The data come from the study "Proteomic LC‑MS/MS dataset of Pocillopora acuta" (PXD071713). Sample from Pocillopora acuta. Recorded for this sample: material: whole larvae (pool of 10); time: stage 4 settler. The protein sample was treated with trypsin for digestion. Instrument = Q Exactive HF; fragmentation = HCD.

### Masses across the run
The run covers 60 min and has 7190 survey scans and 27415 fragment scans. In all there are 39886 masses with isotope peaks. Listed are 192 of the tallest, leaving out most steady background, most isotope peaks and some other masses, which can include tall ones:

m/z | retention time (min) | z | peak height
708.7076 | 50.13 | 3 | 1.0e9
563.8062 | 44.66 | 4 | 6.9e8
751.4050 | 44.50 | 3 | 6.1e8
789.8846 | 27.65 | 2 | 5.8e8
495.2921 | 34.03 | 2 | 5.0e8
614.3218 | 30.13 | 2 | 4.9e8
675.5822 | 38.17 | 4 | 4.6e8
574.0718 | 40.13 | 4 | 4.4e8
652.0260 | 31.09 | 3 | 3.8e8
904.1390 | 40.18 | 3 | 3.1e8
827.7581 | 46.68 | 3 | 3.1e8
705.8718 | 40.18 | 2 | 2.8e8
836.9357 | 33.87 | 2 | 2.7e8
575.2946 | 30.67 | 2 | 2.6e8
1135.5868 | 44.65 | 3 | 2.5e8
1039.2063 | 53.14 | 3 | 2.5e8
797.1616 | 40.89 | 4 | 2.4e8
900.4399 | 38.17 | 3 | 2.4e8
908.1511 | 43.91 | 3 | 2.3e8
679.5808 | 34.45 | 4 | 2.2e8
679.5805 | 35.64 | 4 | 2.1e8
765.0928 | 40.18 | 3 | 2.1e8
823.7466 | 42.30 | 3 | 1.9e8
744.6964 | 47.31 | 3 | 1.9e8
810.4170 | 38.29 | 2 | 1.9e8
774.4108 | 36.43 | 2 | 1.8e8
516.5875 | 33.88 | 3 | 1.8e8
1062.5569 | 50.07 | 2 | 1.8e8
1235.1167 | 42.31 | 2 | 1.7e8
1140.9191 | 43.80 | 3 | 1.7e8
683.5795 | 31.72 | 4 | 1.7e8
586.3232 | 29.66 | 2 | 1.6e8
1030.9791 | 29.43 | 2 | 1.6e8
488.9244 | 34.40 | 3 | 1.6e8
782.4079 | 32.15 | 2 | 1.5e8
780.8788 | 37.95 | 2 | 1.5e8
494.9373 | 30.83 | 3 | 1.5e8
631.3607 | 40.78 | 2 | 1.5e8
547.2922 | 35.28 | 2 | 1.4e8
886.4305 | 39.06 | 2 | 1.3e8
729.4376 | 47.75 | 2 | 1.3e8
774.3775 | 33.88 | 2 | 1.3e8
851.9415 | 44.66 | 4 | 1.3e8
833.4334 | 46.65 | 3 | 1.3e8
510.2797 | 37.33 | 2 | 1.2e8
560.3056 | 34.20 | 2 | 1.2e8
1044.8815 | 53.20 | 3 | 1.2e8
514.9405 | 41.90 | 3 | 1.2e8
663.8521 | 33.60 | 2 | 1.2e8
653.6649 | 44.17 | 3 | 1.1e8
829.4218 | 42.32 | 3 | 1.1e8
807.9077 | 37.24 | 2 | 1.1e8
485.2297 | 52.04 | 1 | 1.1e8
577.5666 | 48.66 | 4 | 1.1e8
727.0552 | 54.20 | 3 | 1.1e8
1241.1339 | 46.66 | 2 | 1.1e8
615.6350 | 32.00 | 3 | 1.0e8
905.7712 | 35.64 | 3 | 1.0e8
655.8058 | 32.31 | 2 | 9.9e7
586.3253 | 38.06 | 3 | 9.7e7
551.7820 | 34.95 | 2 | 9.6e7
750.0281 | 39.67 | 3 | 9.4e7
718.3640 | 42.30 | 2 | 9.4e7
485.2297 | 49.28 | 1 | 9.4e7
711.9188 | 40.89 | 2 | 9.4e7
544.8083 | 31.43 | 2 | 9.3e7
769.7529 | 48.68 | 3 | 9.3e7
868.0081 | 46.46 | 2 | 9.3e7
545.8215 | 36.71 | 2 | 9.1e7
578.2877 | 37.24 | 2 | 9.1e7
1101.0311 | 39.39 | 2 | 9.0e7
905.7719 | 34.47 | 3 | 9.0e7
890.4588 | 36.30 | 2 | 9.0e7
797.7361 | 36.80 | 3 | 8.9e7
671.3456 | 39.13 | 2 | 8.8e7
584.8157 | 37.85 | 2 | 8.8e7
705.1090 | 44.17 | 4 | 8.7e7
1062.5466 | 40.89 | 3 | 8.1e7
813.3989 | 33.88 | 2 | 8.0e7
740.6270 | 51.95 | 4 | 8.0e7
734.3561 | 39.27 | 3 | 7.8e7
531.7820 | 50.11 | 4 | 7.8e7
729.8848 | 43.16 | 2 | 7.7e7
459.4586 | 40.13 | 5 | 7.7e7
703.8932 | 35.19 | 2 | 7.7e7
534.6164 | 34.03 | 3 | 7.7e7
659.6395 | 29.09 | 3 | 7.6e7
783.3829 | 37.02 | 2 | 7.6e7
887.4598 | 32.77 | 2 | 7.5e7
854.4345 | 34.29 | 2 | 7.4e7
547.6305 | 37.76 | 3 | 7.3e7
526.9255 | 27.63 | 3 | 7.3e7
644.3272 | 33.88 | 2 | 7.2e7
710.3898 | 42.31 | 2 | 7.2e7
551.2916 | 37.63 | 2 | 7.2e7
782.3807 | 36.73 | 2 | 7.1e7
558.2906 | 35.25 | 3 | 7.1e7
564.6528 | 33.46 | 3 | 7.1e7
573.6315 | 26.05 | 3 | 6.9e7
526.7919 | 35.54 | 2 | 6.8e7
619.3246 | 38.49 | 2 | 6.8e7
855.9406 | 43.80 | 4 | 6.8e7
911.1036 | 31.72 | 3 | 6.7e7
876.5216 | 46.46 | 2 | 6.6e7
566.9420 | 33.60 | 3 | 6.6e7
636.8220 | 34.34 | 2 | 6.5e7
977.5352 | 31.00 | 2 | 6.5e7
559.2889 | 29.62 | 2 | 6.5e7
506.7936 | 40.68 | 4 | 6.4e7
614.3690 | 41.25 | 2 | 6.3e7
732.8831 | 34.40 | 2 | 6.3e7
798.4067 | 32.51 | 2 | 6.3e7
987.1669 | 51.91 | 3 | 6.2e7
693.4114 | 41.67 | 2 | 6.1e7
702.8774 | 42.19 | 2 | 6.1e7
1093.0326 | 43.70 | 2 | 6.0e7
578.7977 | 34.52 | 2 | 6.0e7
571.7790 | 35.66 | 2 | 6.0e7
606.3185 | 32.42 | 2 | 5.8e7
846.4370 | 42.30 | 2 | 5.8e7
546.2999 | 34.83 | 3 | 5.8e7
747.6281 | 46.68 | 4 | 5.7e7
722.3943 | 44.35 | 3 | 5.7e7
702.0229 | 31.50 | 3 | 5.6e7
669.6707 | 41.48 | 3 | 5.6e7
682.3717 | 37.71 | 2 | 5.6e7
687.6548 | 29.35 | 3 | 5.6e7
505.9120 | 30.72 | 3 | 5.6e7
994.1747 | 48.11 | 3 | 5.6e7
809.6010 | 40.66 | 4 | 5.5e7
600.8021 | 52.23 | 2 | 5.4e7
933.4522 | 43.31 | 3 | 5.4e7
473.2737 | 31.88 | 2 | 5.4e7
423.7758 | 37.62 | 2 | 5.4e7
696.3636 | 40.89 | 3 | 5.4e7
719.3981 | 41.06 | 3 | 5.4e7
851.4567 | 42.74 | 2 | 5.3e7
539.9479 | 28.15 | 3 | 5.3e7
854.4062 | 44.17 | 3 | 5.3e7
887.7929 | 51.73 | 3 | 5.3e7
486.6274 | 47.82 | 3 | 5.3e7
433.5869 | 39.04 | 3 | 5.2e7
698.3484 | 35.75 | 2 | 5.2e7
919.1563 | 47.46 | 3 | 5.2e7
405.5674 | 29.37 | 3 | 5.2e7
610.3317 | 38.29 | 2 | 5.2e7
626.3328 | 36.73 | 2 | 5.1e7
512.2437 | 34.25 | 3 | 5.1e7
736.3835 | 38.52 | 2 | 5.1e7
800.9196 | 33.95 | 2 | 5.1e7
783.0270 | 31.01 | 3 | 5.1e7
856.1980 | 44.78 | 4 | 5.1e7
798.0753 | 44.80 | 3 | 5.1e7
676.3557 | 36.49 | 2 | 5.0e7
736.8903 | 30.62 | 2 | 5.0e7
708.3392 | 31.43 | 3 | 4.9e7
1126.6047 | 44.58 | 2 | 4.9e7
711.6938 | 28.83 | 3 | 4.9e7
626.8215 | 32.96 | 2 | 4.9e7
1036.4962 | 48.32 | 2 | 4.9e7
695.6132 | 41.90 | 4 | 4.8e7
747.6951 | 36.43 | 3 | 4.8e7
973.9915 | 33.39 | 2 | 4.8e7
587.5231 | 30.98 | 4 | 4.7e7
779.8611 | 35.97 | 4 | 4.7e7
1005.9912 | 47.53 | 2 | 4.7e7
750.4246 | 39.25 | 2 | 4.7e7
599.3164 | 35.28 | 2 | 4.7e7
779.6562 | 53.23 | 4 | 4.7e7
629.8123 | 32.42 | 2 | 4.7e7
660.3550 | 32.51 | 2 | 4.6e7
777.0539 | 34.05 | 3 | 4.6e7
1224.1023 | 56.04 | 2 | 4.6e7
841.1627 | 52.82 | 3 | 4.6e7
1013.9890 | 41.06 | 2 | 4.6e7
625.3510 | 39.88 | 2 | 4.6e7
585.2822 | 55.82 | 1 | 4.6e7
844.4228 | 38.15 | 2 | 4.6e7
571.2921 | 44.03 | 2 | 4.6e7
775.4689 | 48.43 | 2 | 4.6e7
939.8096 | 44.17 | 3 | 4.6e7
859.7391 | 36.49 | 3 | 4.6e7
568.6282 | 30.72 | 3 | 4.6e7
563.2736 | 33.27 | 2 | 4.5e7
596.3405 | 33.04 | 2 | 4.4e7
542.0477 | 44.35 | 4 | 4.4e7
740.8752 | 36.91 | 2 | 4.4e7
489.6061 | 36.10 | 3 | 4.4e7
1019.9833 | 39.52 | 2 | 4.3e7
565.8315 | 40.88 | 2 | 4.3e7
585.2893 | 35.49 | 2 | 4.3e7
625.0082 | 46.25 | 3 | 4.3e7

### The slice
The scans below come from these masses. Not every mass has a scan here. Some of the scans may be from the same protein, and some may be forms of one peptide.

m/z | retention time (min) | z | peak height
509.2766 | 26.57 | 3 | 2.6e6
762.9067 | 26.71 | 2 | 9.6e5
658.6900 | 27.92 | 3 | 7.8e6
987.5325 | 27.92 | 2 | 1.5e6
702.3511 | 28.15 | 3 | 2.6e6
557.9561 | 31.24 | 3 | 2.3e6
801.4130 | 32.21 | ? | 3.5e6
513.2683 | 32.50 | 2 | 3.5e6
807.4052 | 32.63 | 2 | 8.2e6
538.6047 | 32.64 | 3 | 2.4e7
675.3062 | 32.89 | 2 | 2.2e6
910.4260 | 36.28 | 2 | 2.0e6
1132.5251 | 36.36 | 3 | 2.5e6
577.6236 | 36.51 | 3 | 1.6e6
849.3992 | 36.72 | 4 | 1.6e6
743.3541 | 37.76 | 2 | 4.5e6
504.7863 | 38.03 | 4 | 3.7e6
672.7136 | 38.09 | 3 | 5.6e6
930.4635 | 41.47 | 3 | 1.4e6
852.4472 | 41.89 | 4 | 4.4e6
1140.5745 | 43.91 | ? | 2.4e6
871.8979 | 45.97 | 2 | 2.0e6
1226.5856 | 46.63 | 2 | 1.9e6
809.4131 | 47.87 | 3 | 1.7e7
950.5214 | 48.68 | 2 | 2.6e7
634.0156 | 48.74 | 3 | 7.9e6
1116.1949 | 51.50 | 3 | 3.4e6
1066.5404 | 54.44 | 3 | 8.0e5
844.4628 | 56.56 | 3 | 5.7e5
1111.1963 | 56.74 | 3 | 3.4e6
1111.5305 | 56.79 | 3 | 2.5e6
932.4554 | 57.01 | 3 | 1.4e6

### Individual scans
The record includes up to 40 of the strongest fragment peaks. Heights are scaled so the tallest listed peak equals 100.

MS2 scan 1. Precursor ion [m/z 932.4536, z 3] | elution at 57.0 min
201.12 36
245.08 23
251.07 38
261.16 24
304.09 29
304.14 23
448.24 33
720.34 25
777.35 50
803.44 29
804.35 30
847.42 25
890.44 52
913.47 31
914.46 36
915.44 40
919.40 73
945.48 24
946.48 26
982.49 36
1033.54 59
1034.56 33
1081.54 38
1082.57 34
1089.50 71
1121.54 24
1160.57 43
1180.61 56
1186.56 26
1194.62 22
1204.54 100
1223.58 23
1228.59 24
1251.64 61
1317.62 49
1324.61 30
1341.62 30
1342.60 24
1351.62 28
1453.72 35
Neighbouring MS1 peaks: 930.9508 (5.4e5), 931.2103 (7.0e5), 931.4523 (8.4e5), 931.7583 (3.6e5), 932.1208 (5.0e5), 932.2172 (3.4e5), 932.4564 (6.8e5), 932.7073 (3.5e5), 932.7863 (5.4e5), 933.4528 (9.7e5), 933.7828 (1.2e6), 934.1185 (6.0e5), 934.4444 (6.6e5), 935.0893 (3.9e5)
Assignments:
- 720.34: y7
- 777.35: y8 +G
- 890.44: y9 +I
- 1160.57: y12 +GNV
- 1089.50: b10-NH3
- 1204.54: b11-NH3
- 1317.62: b12-NH3
First choice: LAEM(ox)MNSLLSDLGEIGNVIGGNAAEMK via the M+2 peak, probability 0.25; else LAEMM(ox)NSLLSDLGEIGNVIGGNAAEMK via the M+2 peak, probability 0.25; else LAEM(ox)MN(deam)SLLSDLGEIGNVIGGNAAEMK via the M+1 peak, probability 0.10

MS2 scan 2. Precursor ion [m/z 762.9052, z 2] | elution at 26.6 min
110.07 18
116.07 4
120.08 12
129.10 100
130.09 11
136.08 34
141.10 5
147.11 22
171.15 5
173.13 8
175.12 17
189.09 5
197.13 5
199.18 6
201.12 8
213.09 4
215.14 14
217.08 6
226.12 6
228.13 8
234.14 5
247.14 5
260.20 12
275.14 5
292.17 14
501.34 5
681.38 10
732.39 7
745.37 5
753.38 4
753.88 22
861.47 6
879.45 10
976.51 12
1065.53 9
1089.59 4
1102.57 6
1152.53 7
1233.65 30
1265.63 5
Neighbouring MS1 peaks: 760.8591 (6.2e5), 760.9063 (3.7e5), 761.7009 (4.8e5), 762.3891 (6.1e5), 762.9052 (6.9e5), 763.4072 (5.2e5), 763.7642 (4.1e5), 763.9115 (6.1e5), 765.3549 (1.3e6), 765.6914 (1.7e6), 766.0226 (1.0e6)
Assignments:
- 147.11: y1 +K
- 260.20: y2 +I
- 501.34: y4 +QI
- 976.51: y8
- 1089.59: y9 +I
- 1233.65: y11 +GS
- 681.38: y12++ +K
- 292.17: b2 +YK
- 1152.53: b10
- 129.10: y1-H2O
- 130.09: y1-NH3
- 275.14: b2-NH3
- 136.08: Y immonium
First choice: YKGSIDC(cam)TVQIIK, probability 0.99

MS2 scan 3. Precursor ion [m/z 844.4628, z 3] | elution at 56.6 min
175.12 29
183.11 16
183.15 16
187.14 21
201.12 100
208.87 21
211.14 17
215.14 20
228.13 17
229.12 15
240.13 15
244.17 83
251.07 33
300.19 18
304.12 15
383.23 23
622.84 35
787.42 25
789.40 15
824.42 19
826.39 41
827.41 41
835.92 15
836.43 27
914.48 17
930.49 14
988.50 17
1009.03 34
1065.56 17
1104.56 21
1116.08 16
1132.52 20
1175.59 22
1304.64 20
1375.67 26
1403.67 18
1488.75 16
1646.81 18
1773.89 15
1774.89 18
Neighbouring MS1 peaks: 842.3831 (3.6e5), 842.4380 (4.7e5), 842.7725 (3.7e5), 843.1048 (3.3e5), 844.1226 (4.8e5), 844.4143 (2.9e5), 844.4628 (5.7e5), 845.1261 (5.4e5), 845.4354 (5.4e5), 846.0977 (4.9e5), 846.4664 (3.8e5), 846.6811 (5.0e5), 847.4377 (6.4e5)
Assignments:
- 244.17: y2 +PK
- 1104.56: y10
- 1175.59: y11 +A
- 1304.64: y12 +E
- 1375.67: y13 +A
- 1488.75: y14 +L
- 1646.81: y16 +SA
- 1009.03: y20++
- 1065.56: y21++ +L
- 1116.08: y22++ +T
- 201.12: b2 +SL
- 300.19: b3 +V
- 183.11: b2-H2O
- 383.23: b4-H2O
- 187.14: internal TL-CO
- 215.14: internal TL
First choice: SLVTLGTVISALAEASENSISKDPK via the M+1 peak, probability 0.90

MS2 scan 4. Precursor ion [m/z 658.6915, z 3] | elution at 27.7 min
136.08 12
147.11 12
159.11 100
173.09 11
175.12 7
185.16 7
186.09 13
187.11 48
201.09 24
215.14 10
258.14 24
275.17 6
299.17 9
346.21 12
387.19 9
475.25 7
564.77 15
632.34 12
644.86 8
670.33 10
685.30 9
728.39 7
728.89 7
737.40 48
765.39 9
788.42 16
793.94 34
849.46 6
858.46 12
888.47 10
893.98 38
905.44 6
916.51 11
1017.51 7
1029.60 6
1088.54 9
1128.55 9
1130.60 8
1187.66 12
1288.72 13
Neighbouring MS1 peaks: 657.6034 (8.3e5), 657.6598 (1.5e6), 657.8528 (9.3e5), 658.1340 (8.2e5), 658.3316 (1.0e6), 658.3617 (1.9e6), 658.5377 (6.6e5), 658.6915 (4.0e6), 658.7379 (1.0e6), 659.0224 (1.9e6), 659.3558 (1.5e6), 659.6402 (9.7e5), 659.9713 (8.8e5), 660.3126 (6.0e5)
Assignments:
- 147.11: y1 +K
- 275.17: y2 +Q
- 346.21: y3 +A
- 475.25: y4 +E
- 788.42: y7 +AEI
- 916.51: y8 +K
- 1029.60: y9 +L
- 1187.66: y11 +GT
- 1288.72: y12 +T
- 644.86: y12++
- 737.40: y14++ +GQ
- 793.94: y15++ +L
- 858.46: y16++ +E
- 893.98: y17++ +A
- 187.11: b2 +SV
- 258.14: b3 +A
- 387.19: b4 +E
- 728.39: y14-H2O++
- 728.89: y14-NH3++
- 849.46: y16-H2O++
- 159.11: a2
- 173.09: internal AE-CO
- 186.09: internal GQ
- 201.09: internal AE
- 215.14: internal TL
- 299.17: internal LGQ
First choice: SVAELGQTGTLKAEIEAQK via the M+1 peak, probability 0.99

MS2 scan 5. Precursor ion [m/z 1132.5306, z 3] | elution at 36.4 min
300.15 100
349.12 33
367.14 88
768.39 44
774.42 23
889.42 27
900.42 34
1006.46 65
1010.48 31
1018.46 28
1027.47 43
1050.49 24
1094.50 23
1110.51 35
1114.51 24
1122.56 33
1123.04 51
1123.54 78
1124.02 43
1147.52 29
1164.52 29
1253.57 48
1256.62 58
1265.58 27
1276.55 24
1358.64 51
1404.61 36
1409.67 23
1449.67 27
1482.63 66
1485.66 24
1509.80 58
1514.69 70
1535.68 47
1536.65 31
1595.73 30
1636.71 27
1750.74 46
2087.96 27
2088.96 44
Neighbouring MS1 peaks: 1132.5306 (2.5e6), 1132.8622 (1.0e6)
Assignments:
- 768.39: y5
- 1027.47: y8 +GSD
- 1164.52: y9 +H
- 1265.58: y10 +T
- 1482.63: y12 +GC(cam)
- 1595.73: y13 +I
- 1253.57: y22++
- 1358.64: y24++ +PL
- 1514.69: y27++ +PNT
- 367.14: b3 +DNH
- 889.42: b8
- 900.42: b17++
- 1147.52: y9-NH3
- 1124.02: y19-H2O++
- 349.12: b3-H2O
First choice: DNHPNTPLPSGAHFSNLIGC(cam)THGSDYIMWR via the M+1 peak, probability 0.90

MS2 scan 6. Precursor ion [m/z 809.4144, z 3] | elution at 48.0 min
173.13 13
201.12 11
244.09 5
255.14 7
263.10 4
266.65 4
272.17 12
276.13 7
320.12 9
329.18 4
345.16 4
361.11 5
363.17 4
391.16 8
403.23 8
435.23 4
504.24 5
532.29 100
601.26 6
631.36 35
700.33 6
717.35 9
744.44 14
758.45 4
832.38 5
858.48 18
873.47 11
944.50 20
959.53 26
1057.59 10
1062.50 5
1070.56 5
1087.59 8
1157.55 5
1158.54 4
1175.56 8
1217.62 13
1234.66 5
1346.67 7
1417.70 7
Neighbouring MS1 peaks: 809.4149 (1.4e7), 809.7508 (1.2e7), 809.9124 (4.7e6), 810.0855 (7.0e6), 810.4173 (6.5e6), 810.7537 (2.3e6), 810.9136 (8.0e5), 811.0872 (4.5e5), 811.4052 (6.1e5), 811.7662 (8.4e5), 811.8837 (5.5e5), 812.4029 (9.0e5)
Assignments: -
First choice: AEAAAEAAARAEPDEKSQLEVLR via the M+1 peak, probability 0.30

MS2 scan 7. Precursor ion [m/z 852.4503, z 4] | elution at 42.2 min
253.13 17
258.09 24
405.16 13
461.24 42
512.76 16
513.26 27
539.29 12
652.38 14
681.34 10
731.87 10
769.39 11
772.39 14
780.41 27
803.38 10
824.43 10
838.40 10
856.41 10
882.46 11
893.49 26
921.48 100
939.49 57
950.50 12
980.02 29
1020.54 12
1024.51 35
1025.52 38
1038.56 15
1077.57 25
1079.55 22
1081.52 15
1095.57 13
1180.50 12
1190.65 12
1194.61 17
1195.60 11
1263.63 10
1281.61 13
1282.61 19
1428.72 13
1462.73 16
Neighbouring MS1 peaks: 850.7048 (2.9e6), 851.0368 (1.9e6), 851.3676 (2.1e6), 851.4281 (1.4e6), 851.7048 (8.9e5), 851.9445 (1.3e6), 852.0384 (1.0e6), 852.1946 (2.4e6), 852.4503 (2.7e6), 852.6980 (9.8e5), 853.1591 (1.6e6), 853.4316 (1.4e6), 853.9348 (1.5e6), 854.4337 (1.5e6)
Assignments: -
First choice: unassigned

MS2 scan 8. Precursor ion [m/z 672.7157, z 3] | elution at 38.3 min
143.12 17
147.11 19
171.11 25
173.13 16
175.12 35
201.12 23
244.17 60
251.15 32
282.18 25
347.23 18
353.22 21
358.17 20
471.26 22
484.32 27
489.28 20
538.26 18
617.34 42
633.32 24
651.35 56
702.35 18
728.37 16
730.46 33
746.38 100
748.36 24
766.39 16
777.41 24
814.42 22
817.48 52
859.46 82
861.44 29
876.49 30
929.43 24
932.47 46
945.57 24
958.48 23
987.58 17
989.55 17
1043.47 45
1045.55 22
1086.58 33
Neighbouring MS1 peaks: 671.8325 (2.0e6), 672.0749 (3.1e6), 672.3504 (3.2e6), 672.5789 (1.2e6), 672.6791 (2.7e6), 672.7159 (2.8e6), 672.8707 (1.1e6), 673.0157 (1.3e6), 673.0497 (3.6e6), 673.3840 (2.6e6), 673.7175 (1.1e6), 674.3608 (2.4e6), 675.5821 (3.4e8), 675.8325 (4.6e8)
Assignments:
- 147.11: y1 +K
- 347.23: y3 +IS
- 817.48: y9
- 987.58: y11 +GL
- 1086.58: b9
First choice: KLHFIENFGLSGAAAIISK, probability 0.90

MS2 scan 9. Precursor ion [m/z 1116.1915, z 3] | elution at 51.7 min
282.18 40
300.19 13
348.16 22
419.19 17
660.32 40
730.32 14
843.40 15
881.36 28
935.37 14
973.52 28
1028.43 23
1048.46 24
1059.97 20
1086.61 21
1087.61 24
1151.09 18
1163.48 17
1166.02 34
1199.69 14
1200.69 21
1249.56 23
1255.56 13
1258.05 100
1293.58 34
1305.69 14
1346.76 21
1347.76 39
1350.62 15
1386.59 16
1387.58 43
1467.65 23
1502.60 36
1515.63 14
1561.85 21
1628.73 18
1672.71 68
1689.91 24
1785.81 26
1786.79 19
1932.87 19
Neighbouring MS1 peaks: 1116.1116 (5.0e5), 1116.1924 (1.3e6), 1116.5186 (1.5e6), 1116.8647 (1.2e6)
Assignments:
- 660.32: y5
- 935.37: y7 +C(cam)D
- 1048.46: y8 +L
- 1163.48: y9 +D
- 1387.58: y11 +SH
- 1502.60: y12 +D
- 1672.71: y14 +GI
- 1785.81: y15 +I
- 1932.87: y16 +F
- 1059.97: y17++ +W
- 1166.02: y19++ +PD
- 1258.05: y21++ +PS
- 1293.58: y22++ +A
- 300.19: b3 +VSL
- 1249.56: y21-NH3++
- 282.18: b3-H2O
- 348.16: internal ISM(ox)
- 419.19: internal SM(ox)LA
- 730.32: internal PSPDWF
First choice: VSLISM(ox)LAPSPDWFIGIDSHDLC(cam)DNGQWR via the M+1 peak, probability 0.99

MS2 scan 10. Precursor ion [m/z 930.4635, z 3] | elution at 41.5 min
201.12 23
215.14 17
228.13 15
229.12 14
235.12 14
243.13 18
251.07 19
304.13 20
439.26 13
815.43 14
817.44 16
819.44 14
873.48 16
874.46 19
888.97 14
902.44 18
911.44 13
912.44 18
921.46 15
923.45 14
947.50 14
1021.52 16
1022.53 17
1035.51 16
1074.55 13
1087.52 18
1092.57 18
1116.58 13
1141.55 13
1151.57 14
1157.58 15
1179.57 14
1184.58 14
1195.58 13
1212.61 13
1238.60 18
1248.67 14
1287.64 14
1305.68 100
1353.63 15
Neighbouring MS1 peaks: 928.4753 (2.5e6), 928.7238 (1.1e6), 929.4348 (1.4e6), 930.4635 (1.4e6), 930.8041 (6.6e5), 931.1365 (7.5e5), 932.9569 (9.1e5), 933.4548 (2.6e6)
Assignments: -
First choice: unassigned

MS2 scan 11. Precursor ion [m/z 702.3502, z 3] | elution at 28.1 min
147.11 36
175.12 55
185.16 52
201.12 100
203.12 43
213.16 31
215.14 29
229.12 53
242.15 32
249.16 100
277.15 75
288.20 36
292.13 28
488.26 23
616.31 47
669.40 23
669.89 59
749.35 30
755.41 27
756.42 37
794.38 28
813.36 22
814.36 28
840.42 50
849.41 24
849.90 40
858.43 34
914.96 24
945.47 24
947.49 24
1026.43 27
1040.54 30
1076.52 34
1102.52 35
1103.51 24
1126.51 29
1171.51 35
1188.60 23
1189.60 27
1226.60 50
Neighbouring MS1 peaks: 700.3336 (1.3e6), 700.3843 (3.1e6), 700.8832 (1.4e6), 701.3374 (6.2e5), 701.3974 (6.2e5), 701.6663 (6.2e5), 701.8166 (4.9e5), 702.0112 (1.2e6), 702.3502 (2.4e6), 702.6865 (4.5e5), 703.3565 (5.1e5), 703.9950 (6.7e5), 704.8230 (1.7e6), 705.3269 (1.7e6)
Assignments:
- 175.12: y1 +R
- 488.26: y4 +NQA
- 616.31: y5 +Q
- 858.43: y7 +EI
- 794.38: y13++
- 914.96: y15++ +IQ
- 277.15: b2 +LY
- 849.41: y14-H2O++
- 849.90: y14-NH3++
- 249.16: a2
First choice: LYIQLDEKDEEIQNQAR, probability 0.90

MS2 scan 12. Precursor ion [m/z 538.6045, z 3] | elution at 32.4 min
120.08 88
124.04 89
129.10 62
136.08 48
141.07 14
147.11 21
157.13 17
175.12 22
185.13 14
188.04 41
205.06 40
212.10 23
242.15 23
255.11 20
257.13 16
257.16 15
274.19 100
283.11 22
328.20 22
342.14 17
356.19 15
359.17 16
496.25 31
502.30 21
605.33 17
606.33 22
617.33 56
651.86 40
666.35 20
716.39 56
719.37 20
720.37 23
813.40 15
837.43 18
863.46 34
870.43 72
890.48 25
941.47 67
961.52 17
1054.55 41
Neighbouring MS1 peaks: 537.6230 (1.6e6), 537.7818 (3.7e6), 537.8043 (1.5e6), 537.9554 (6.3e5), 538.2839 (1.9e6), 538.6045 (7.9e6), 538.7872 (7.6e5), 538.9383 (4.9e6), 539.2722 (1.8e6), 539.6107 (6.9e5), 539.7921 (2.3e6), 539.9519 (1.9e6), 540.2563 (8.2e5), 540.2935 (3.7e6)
Assignments:
- 147.11: y1 +K
- 666.35: y5
- 870.43: y7 +GF
- 941.47: y8 +A
- 1054.55: y9 +L
- 205.06: b2 +GM(ox)
- 129.10: y1-H2O
- 141.07: b2-CH4SO
- 212.10: b3-CH4SO
- 496.25: b7-CH4SO
- 242.15: internal LAG
- 120.08: F immonium
First choice: GM(ox)AGAGVLAGFDEFKK, probability 0.90

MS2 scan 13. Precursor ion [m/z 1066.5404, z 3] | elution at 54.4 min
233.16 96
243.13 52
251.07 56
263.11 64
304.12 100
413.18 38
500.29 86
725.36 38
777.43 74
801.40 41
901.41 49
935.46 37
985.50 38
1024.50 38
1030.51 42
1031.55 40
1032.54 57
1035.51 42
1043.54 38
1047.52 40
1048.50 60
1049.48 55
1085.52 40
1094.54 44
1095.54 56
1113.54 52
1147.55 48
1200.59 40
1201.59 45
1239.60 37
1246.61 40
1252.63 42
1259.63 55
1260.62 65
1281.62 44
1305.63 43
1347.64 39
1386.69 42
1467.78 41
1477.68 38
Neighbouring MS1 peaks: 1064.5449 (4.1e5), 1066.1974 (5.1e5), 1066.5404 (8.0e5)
Assignments: -
First choice: no confident match

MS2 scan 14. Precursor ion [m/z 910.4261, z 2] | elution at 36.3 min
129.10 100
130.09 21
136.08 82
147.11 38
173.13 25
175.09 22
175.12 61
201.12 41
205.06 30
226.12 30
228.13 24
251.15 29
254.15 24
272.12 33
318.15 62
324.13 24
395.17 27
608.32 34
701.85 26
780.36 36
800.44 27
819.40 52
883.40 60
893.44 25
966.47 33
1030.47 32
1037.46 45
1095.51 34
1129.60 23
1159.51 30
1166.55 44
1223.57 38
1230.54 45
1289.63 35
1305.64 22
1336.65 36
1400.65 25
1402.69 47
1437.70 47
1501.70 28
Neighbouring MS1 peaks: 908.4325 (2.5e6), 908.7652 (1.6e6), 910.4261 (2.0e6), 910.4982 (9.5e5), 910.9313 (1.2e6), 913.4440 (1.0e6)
Assignments:
- 147.11: y1 +K
- 324.13: b3 +DAH
- 395.17: b4 +A
- 129.10: y1-H2O
- 130.09: y1-NH3
First choice: DAHALVVC(cam)TEWDEFK, probability 0.60
Probable co-eluting peptide: M(ox)GITGLAEFPYAM(ox)ETR [z=2] - y1 175.12, b2 205.06, b3 318.15, y7 883.40, y9 1159.51, y10 1230.54, y12 1400.65, y13 1501.70

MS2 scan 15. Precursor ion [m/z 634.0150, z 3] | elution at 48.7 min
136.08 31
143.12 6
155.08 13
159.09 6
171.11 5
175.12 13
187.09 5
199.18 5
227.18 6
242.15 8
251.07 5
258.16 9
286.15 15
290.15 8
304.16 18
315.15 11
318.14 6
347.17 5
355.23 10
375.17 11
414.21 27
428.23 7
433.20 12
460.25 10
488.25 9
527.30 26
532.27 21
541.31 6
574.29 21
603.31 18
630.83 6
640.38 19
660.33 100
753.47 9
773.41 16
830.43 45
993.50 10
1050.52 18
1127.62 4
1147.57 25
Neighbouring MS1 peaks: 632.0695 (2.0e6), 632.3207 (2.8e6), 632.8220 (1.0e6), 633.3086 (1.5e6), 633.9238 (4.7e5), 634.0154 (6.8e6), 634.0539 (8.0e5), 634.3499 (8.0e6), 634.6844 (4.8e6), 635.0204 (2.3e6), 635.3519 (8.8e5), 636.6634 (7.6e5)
Assignments:
- 175.12: y1 +R
- 304.16: y2 +E
- 433.20: y3 +E
- 532.27: y4 +V
- 603.31: y5 +A
- 660.33: y6 +G
- 773.41: y7 +L
- 830.43: y8 +G
- 993.50: y9 +Y
- 1050.52: y10 +G
- 1147.57: y11 +P
- 574.29: y11++
- 630.83: y12++ +L
- 286.15: b2 +VW
- 414.21: b3 +Q
- 527.30: b4 +L
- 640.38: b5 +I
- 753.47: b6 +L
- 1127.62: b10
- 488.25: y9-H2O++
- 258.16: a2
- 143.12: internal GL-CO
- 155.08: internal PG
- 171.11: internal GL
- 199.18: internal LI-CO
- 227.18: internal LI
- 242.15: internal QL
- 315.15: internal WQ
- 318.14: internal PGY
- 355.23: internal QLI
- 375.17: internal PGYG
- 428.23: internal WQL
- 541.31: internal WQLI
- 136.08: Y immonium
- 159.09: W immonium
First choice: VWQLILPGYGLGAVEER, probability 0.99

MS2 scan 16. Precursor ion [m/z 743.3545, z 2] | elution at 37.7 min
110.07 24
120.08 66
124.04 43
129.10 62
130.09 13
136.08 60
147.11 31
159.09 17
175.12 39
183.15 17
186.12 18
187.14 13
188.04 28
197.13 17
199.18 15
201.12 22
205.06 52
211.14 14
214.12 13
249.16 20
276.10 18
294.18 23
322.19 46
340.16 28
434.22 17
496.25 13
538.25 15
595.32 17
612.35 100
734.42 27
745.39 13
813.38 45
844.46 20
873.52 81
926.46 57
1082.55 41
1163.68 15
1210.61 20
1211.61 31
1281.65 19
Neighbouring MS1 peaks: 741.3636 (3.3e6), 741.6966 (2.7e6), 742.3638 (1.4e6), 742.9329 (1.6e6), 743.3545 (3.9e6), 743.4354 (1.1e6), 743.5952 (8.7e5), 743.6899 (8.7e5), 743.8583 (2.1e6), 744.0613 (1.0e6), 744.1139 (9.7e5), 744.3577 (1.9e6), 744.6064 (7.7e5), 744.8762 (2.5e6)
Compared with scan 12, the neutral mass is about 128.10 Da lighter. Shared peaks include scan 12's b2 and y1. Shifted by that mass: that scan's y5 to 538.25 (y4 here), y8 to 813.38 (y7 here), y9 to 926.46 (y8 here).
Assignments:
- 147.11: y1 +K
- 294.18: y2 +F
- 538.25: y4 +DE
- 813.38: y7 +AGF
- 926.46: y8 +L
- 1082.55: y10 +GV
- 1210.61: y12 +GA
- 1281.65: y13 +A
- 205.06: b2 +GM(ox)
- 276.10: b3 +A
- 129.10: y1-H2O
- 130.09: y1-NH3
- 340.16: b5-CH4SO
- 496.25: b7-CH4SO
- 120.08: F immonium
First choice: GM(ox)AGAGVLAGFDEFK, probability 0.99

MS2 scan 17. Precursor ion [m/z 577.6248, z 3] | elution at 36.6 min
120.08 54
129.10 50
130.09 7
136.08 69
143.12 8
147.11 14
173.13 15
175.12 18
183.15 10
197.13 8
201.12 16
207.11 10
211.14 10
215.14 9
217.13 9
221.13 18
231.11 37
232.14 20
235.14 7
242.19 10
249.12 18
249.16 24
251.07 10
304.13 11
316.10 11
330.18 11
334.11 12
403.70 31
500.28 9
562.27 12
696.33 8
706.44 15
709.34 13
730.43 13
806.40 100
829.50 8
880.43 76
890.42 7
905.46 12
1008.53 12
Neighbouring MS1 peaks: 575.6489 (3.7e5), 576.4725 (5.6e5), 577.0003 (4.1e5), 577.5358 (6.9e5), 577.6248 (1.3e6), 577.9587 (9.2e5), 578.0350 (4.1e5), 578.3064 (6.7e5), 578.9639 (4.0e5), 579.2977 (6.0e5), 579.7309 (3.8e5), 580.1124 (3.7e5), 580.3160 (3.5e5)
Assignments:
- 175.12: y1 +R
- 232.14: y2 +G
- 880.43: y8
- 1008.53: y9 +K
- 249.16: a2
- 316.10: internal DSM-H2O
- 334.11: internal DSM
- 120.08: F immonium
- 136.08: Y immonium
First choice: IYDSMLKPAFAFDGR, probability 0.90

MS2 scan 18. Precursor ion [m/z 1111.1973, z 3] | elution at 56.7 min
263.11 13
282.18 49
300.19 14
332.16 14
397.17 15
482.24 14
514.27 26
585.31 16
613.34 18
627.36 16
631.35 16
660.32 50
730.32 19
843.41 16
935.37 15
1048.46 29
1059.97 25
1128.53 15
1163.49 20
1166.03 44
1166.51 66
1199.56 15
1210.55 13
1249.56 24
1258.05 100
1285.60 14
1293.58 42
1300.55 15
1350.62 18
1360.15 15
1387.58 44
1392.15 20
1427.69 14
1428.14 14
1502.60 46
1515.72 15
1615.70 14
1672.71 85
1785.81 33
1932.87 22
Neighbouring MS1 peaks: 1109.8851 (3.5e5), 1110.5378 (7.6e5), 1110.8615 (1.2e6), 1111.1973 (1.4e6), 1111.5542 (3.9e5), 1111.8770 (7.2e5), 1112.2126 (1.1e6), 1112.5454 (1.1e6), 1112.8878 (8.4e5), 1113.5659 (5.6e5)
Assignments:
- 660.32: y5
- 935.37: y7 +C(cam)D
- 1048.46: y8 +L
- 1163.49: y9 +D
- 1300.55: y10 +H
- 1387.58: y11 +S
- 1502.60: y12 +D
- 1615.70: y13 +I
- 1672.71: y14 +G
- 300.19: b3 +VSL
- 282.18: b3-H2O
- 332.16: internal M(ox)LA
- 397.17: internal PSPD
- 730.32: internal PSPDWF
First choice: VSLISM(ox)LAPSPDWFVGIDSHDLC(cam)DNGQWR, probability 0.50; else VSLISMLAPSPDW(ox)FVGIDSHDLC(cam)DNGQWR, probability 0.35

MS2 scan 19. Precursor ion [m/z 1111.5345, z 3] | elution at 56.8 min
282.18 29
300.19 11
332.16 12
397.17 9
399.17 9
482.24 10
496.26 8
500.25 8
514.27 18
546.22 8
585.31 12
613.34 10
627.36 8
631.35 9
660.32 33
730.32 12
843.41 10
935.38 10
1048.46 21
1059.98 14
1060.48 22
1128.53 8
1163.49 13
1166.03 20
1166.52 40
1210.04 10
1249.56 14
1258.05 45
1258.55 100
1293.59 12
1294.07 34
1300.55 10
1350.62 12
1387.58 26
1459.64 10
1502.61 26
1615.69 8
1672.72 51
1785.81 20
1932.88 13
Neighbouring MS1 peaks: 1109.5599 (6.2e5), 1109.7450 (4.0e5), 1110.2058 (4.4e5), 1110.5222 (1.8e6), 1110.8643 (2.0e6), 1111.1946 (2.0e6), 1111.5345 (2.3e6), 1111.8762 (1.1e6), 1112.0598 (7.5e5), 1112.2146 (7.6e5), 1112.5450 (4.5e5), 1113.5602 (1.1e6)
Assignments:
- 660.32: y5
- 935.38: y7 +C(cam)D
- 1048.46: y8 +L
- 1163.49: y9 +D
- 1300.55: y10 +H
- 1387.58: y11 +S
- 1502.61: y12 +D
- 1615.69: y13 +I
- 1672.72: y14 +G
- 1785.81: y15 +I
- 1932.88: y16 +F
- 1059.98: y17++ +W
- 1166.03: y19++ +PD
- 1258.05: y21++ +PS
- 1293.59: y22++ +A
- 300.19: b3 +VSL
- 631.35: b6 +ISM
- 1249.56: y21-NH3++
- 282.18: b3-H2O
- 613.34: b6-H2O
- 332.16: internal ISM
- 397.17: internal PSPD
- 399.17: internal PDW
- 730.32: internal PSPDWF
- 1060.48: y17++ 13C
- 1258.55: y21++ 13C
First choice: VSLISMLAPSPDWFIGIDSHDLC(cam)DNGQWR via the M+3 peak, probability 0.99

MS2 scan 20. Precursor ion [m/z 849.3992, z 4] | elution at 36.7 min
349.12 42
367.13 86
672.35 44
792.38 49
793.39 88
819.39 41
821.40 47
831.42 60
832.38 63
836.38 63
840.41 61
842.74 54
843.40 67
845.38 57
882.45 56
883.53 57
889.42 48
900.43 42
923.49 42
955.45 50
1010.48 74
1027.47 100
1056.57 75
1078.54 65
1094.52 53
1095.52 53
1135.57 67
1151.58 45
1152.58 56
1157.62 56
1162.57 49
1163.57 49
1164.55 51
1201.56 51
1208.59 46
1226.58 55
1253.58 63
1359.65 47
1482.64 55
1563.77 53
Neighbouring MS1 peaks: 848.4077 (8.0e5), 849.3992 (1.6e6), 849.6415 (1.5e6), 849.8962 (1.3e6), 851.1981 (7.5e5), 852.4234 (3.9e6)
Assignments:
- 1027.47: y8
- 1482.64: y12
- 955.45: y16++
- 1253.58: y22++
- 367.13: b3 +DNH
- 889.42: b8
- 1201.56: b12
- 900.43: b17++
- 349.12: b3-H2O
First choice: DNHPNTPLPSGAHFSNLIGC(cam)THGSDYIMWR, probability 0.60

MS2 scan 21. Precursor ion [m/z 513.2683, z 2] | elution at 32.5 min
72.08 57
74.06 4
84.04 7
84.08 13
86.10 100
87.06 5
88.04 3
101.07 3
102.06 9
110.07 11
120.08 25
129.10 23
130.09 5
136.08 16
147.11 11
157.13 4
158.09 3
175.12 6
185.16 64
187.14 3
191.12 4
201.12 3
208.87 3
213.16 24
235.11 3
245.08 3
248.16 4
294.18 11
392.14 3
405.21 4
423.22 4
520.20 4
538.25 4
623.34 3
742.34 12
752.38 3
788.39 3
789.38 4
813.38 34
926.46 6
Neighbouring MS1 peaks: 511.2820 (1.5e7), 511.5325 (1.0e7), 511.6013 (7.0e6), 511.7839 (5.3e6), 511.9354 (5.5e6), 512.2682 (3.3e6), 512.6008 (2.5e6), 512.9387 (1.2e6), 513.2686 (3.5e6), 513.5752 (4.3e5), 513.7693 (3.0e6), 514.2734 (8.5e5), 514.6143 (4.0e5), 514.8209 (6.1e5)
Against scan 16, the neutral mass is about 460.17 Da lighter. Recurring here: that scan's y1, y2, y4, y7 and y8.
Assignments:
- 147.11: y1 +K
- 294.18: y2 +F
- 423.22: y3 +E
- 538.25: y4 +D
- 742.34: y6 +GF
- 813.38: y7 +A
- 926.46: y8 +L
- 213.16: b2 +VL
- 129.10: y1-H2O
- 130.09: y1-NH3
- 405.21: y3-H2O
- 185.16: a2
- 245.08: internal DE
- 392.14: internal FDE
- 72.08: V immonium
- 84.04: E-H2O immonium
- 84.08: K-NH3 immonium
- 86.10: L/I immonium
- 88.04: D immonium
- 102.06: E immonium
- 120.08: F immonium
First choice: VLAGFDEFK, probability 0.99

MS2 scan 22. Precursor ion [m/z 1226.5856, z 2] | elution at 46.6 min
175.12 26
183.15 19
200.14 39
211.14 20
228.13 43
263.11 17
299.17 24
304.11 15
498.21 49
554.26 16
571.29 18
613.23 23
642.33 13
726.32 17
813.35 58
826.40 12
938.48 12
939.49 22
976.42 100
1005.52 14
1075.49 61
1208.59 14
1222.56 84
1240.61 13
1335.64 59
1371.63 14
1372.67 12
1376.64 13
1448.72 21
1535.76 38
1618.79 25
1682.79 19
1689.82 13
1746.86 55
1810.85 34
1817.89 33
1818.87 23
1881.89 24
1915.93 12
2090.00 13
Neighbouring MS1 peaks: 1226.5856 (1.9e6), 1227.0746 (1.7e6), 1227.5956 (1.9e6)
Assignments:
- 175.12: y1 +R
- 498.21: y3 +YC(cam)
- 613.23: y4 +D
- 726.32: y5 +L
- 813.35: y6 +S
- 976.42: y7 +Y
- 1075.49: y8 +V
- 1222.56: y9 +F
- 1335.64: y10 +L
- 1448.72: y11 +L
- 1535.76: y12 +S
- 1682.79: y13 +M(ox)
- 1810.85: y15 +GA
- 1881.89: y16 +A
- 228.13: b2 +NI
- 299.17: b3 +A
- 571.29: b7
- 1618.79: y13-CH4SO
- 1746.86: y15-CH4SO
- 1817.89: y16-CH4SO
- 2090.00: y20-CH4SO
- 554.26: b7-NH3
- 200.14: a2
First choice: NIASGGAAGAM(ox)SLLFVYSLDYC(cam)R, probability 0.99

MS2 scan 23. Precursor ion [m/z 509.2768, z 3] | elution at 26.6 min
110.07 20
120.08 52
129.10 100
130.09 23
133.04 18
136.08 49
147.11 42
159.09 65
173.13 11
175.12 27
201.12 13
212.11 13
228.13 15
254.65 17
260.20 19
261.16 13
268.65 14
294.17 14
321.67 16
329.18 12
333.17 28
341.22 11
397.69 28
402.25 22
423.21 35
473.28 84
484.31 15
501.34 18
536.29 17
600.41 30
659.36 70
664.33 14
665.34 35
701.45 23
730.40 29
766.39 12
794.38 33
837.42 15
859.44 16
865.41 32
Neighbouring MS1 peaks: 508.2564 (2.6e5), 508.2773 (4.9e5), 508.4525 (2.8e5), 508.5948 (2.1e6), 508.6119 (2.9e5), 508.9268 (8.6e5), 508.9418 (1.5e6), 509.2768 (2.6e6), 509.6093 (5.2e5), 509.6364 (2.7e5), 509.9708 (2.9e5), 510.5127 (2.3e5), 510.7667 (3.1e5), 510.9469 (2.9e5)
Assignments:
- 147.11: y1 +K
- 260.20: y2 +I
- 501.34: y4 +QI
- 600.41: y5 +V
- 701.45: y6 +T
- 664.33: b6
- 129.10: y1-H2O
- 130.09: y1-NH3
- 484.31: y4-NH3
- 536.29: y9-H2O++
- 329.18: internal TVQ
- 341.22: internal VQI
- 133.04: C(cam) immonium
- 136.08: Y immonium
- 665.34: b6 13C
First choice: YKGSIDC(cam)TVQIIK via the M+1 peak, probability 0.99

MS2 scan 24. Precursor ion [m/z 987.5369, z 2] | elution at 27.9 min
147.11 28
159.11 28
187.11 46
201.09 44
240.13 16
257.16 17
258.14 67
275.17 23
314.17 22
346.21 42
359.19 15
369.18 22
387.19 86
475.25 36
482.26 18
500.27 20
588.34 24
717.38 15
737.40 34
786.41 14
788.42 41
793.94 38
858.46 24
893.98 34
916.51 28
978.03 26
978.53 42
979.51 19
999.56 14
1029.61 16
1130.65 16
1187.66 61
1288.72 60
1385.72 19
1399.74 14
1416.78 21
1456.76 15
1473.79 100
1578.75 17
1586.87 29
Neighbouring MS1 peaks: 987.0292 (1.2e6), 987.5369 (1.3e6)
Assignments:
- 147.11: y1 +K
- 275.17: y2 +Q
- 346.21: y3 +A
- 475.25: y4 +E
- 588.34: y5 +I
- 717.38: y6 +E
- 788.42: y7 +A
- 916.51: y8 +K
- 1029.61: y9 +L
- 1130.65: y10 +T
- 1187.66: y11 +G
- 1288.72: y12 +T
- 1416.78: y13 +Q
- 1473.79: y14 +G
- 737.40: y14++
- 1586.87: y15 +L
- 793.94: y15++
- 858.46: y16++ +E
- 893.98: y17++ +A
- 187.11: b2 +SV
- 258.14: b3 +A
- 387.19: b4 +E
- 500.27: b5 +L
- 786.41: b8 +GQT
- 1385.72: b14
- 257.16: y2-H2O
- 1399.74: y13-NH3
- 1456.76: y14-NH3
- 240.13: b3-H2O
- 369.18: b4-H2O
- 482.26: b5-H2O
- 159.11: a2
- 359.19: a4
- 978.03: parent-H2O++
- 978.53: parent-NH3++
- 201.09: internal AE
- 314.17: internal AEL
First choice: SVAELGQTGTLKAEIEAQK via the M+1 peak, probability 0.99

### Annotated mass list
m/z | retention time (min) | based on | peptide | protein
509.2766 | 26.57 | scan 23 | YKGSIDC(cam)TVQIIK via the M+1 peak | ADP/ATP translocase (A0A3M6UU20)
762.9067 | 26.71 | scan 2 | YKGSIDC(cam)TVQIIK | ADP/ATP translocase (A0A3M6UU20)
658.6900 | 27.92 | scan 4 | SVAELGQTGTLKAEIEAQK via the M+1 peak | Spondin domain-containing protein (A0A3M6TRG0)
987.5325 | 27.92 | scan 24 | SVAELGQTGTLKAEIEAQK via the M+1 peak | Spondin domain-containing protein (A0A3M6TRG0)
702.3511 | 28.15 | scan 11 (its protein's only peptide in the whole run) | LYIQLDEKDEEIQNQAR | Kinesin heavy chain (A0A3M6UUH2) (rests on one peptide)
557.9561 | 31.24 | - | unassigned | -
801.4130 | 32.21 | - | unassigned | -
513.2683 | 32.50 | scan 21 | VLAGFDEFK | ADP/ATP translocase (A0A3M6UU20)
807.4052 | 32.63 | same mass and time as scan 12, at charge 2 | GM(ox)AGAGVLAGFDEFKK | ADP/ATP translocase (A0A3M6UU20)
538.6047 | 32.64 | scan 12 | GM(ox)AGAGVLAGFDEFKK | ADP/ATP translocase (A0A3M6UU20)
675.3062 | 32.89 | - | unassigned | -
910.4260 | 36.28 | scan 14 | DAHALVVC(cam)TEWDEFK (uncertain) | UDP-glucose 6-dehydrogenase (A0A3M6TA69), if the peptide is right
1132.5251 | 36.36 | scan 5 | DNHPNTPLPSGAHFSNLIGC(cam)THGSDYIMWR via the M+1 peak | Spondin domain-containing protein (A0A3M6TRG0)
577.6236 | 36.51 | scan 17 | IYDSMLKPAFAFDGR | UDP-glucose 6-dehydrogenase (A0A3M6TA69)
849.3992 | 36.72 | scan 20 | DNHPNTPLPSGAHFSNLIGC(cam)THGSDYIMWR (uncertain) | Spondin domain-containing protein (A0A3M6TRG0), if the peptide is right
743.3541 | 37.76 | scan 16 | GM(ox)AGAGVLAGFDEFK | ADP/ATP translocase (A0A3M6UU20)
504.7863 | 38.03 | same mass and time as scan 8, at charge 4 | KLHFIENFGLSGAAAIISK | ADP/ATP translocase (A0A3M6UU20)
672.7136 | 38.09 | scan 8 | KLHFIENFGLSGAAAIISK | ADP/ATP translocase (A0A3M6UU20)
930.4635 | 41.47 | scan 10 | unassigned | -
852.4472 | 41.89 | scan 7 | unassigned | -
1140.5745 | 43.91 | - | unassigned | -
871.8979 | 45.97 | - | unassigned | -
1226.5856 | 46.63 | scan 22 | NIASGGAAGAM(ox)SLLFVYSLDYC(cam)R | ADP/ATP translocase (A0A3M6UU20)
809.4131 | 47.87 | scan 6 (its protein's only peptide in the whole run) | AEAAAEAAARAEPDEKSQLEVLR via the M+1 peak (only a guess) | Kinesin motor domain-containing protein (A0A3M6T5N6), if the peptide is right (rests on one peptide)
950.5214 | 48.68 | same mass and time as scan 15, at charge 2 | VWQLILPGYGLGAVEER | Spondin domain-containing protein (A0A3M6TRG0)
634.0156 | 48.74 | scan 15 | VWQLILPGYGLGAVEER | Spondin domain-containing protein (A0A3M6TRG0)
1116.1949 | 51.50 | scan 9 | VSLISM(ox)LAPSPDWFIGIDSHDLC(cam)DNGQWR via the M+1 peak | Spondin domain-containing protein (A0A3M6TRG0)
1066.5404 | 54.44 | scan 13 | unassigned | -
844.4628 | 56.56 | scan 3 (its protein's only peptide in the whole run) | SLVTLGTVISALAEASENSISKDPK via the M+1 peak | Kinesin motor domain-containing protein (A0A3M6T5N6) (rests on one peptide)
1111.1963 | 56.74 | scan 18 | VSLISM(ox)LAPSPDWFVGIDSHDLC(cam)DNGQWR (site uncertain) | a variant or close relative of Spondin domain-containing protein (A0A3M6TRG0)
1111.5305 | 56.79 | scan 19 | VSLISMLAPSPDWFIGIDSHDLC(cam)DNGQWR via the M+3 peak | Spondin domain-containing protein (A0A3M6TRG0)
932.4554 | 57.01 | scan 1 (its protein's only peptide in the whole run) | LAEM(ox)MNSLLSDLGEIGNVIGGNAAEMK via the M+2 peak (only a guess) | Kinesin heavy chain (A0A3M6UUH2), if the peptide is right (rests on one peptide)

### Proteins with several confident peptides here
- Scans 2, 8, 12, 16, 21, 22 and 23: 6 peptides of ADP/ATP translocase (pdam_00008238, A0A3M6UU20, Pocillopora damicornis). These scans cover residues 10-28, 120-142, 253-265 and 283-298 of its 308 residues.
- Scans 4, 5, 9, 15, 18, 19 and 24: 5 peptides of Spondin domain-containing protein (pdam_00017579, A0A3M6TRG0, Pocillopora damicornis) or of its close relatives. Scan 20 may belong here too.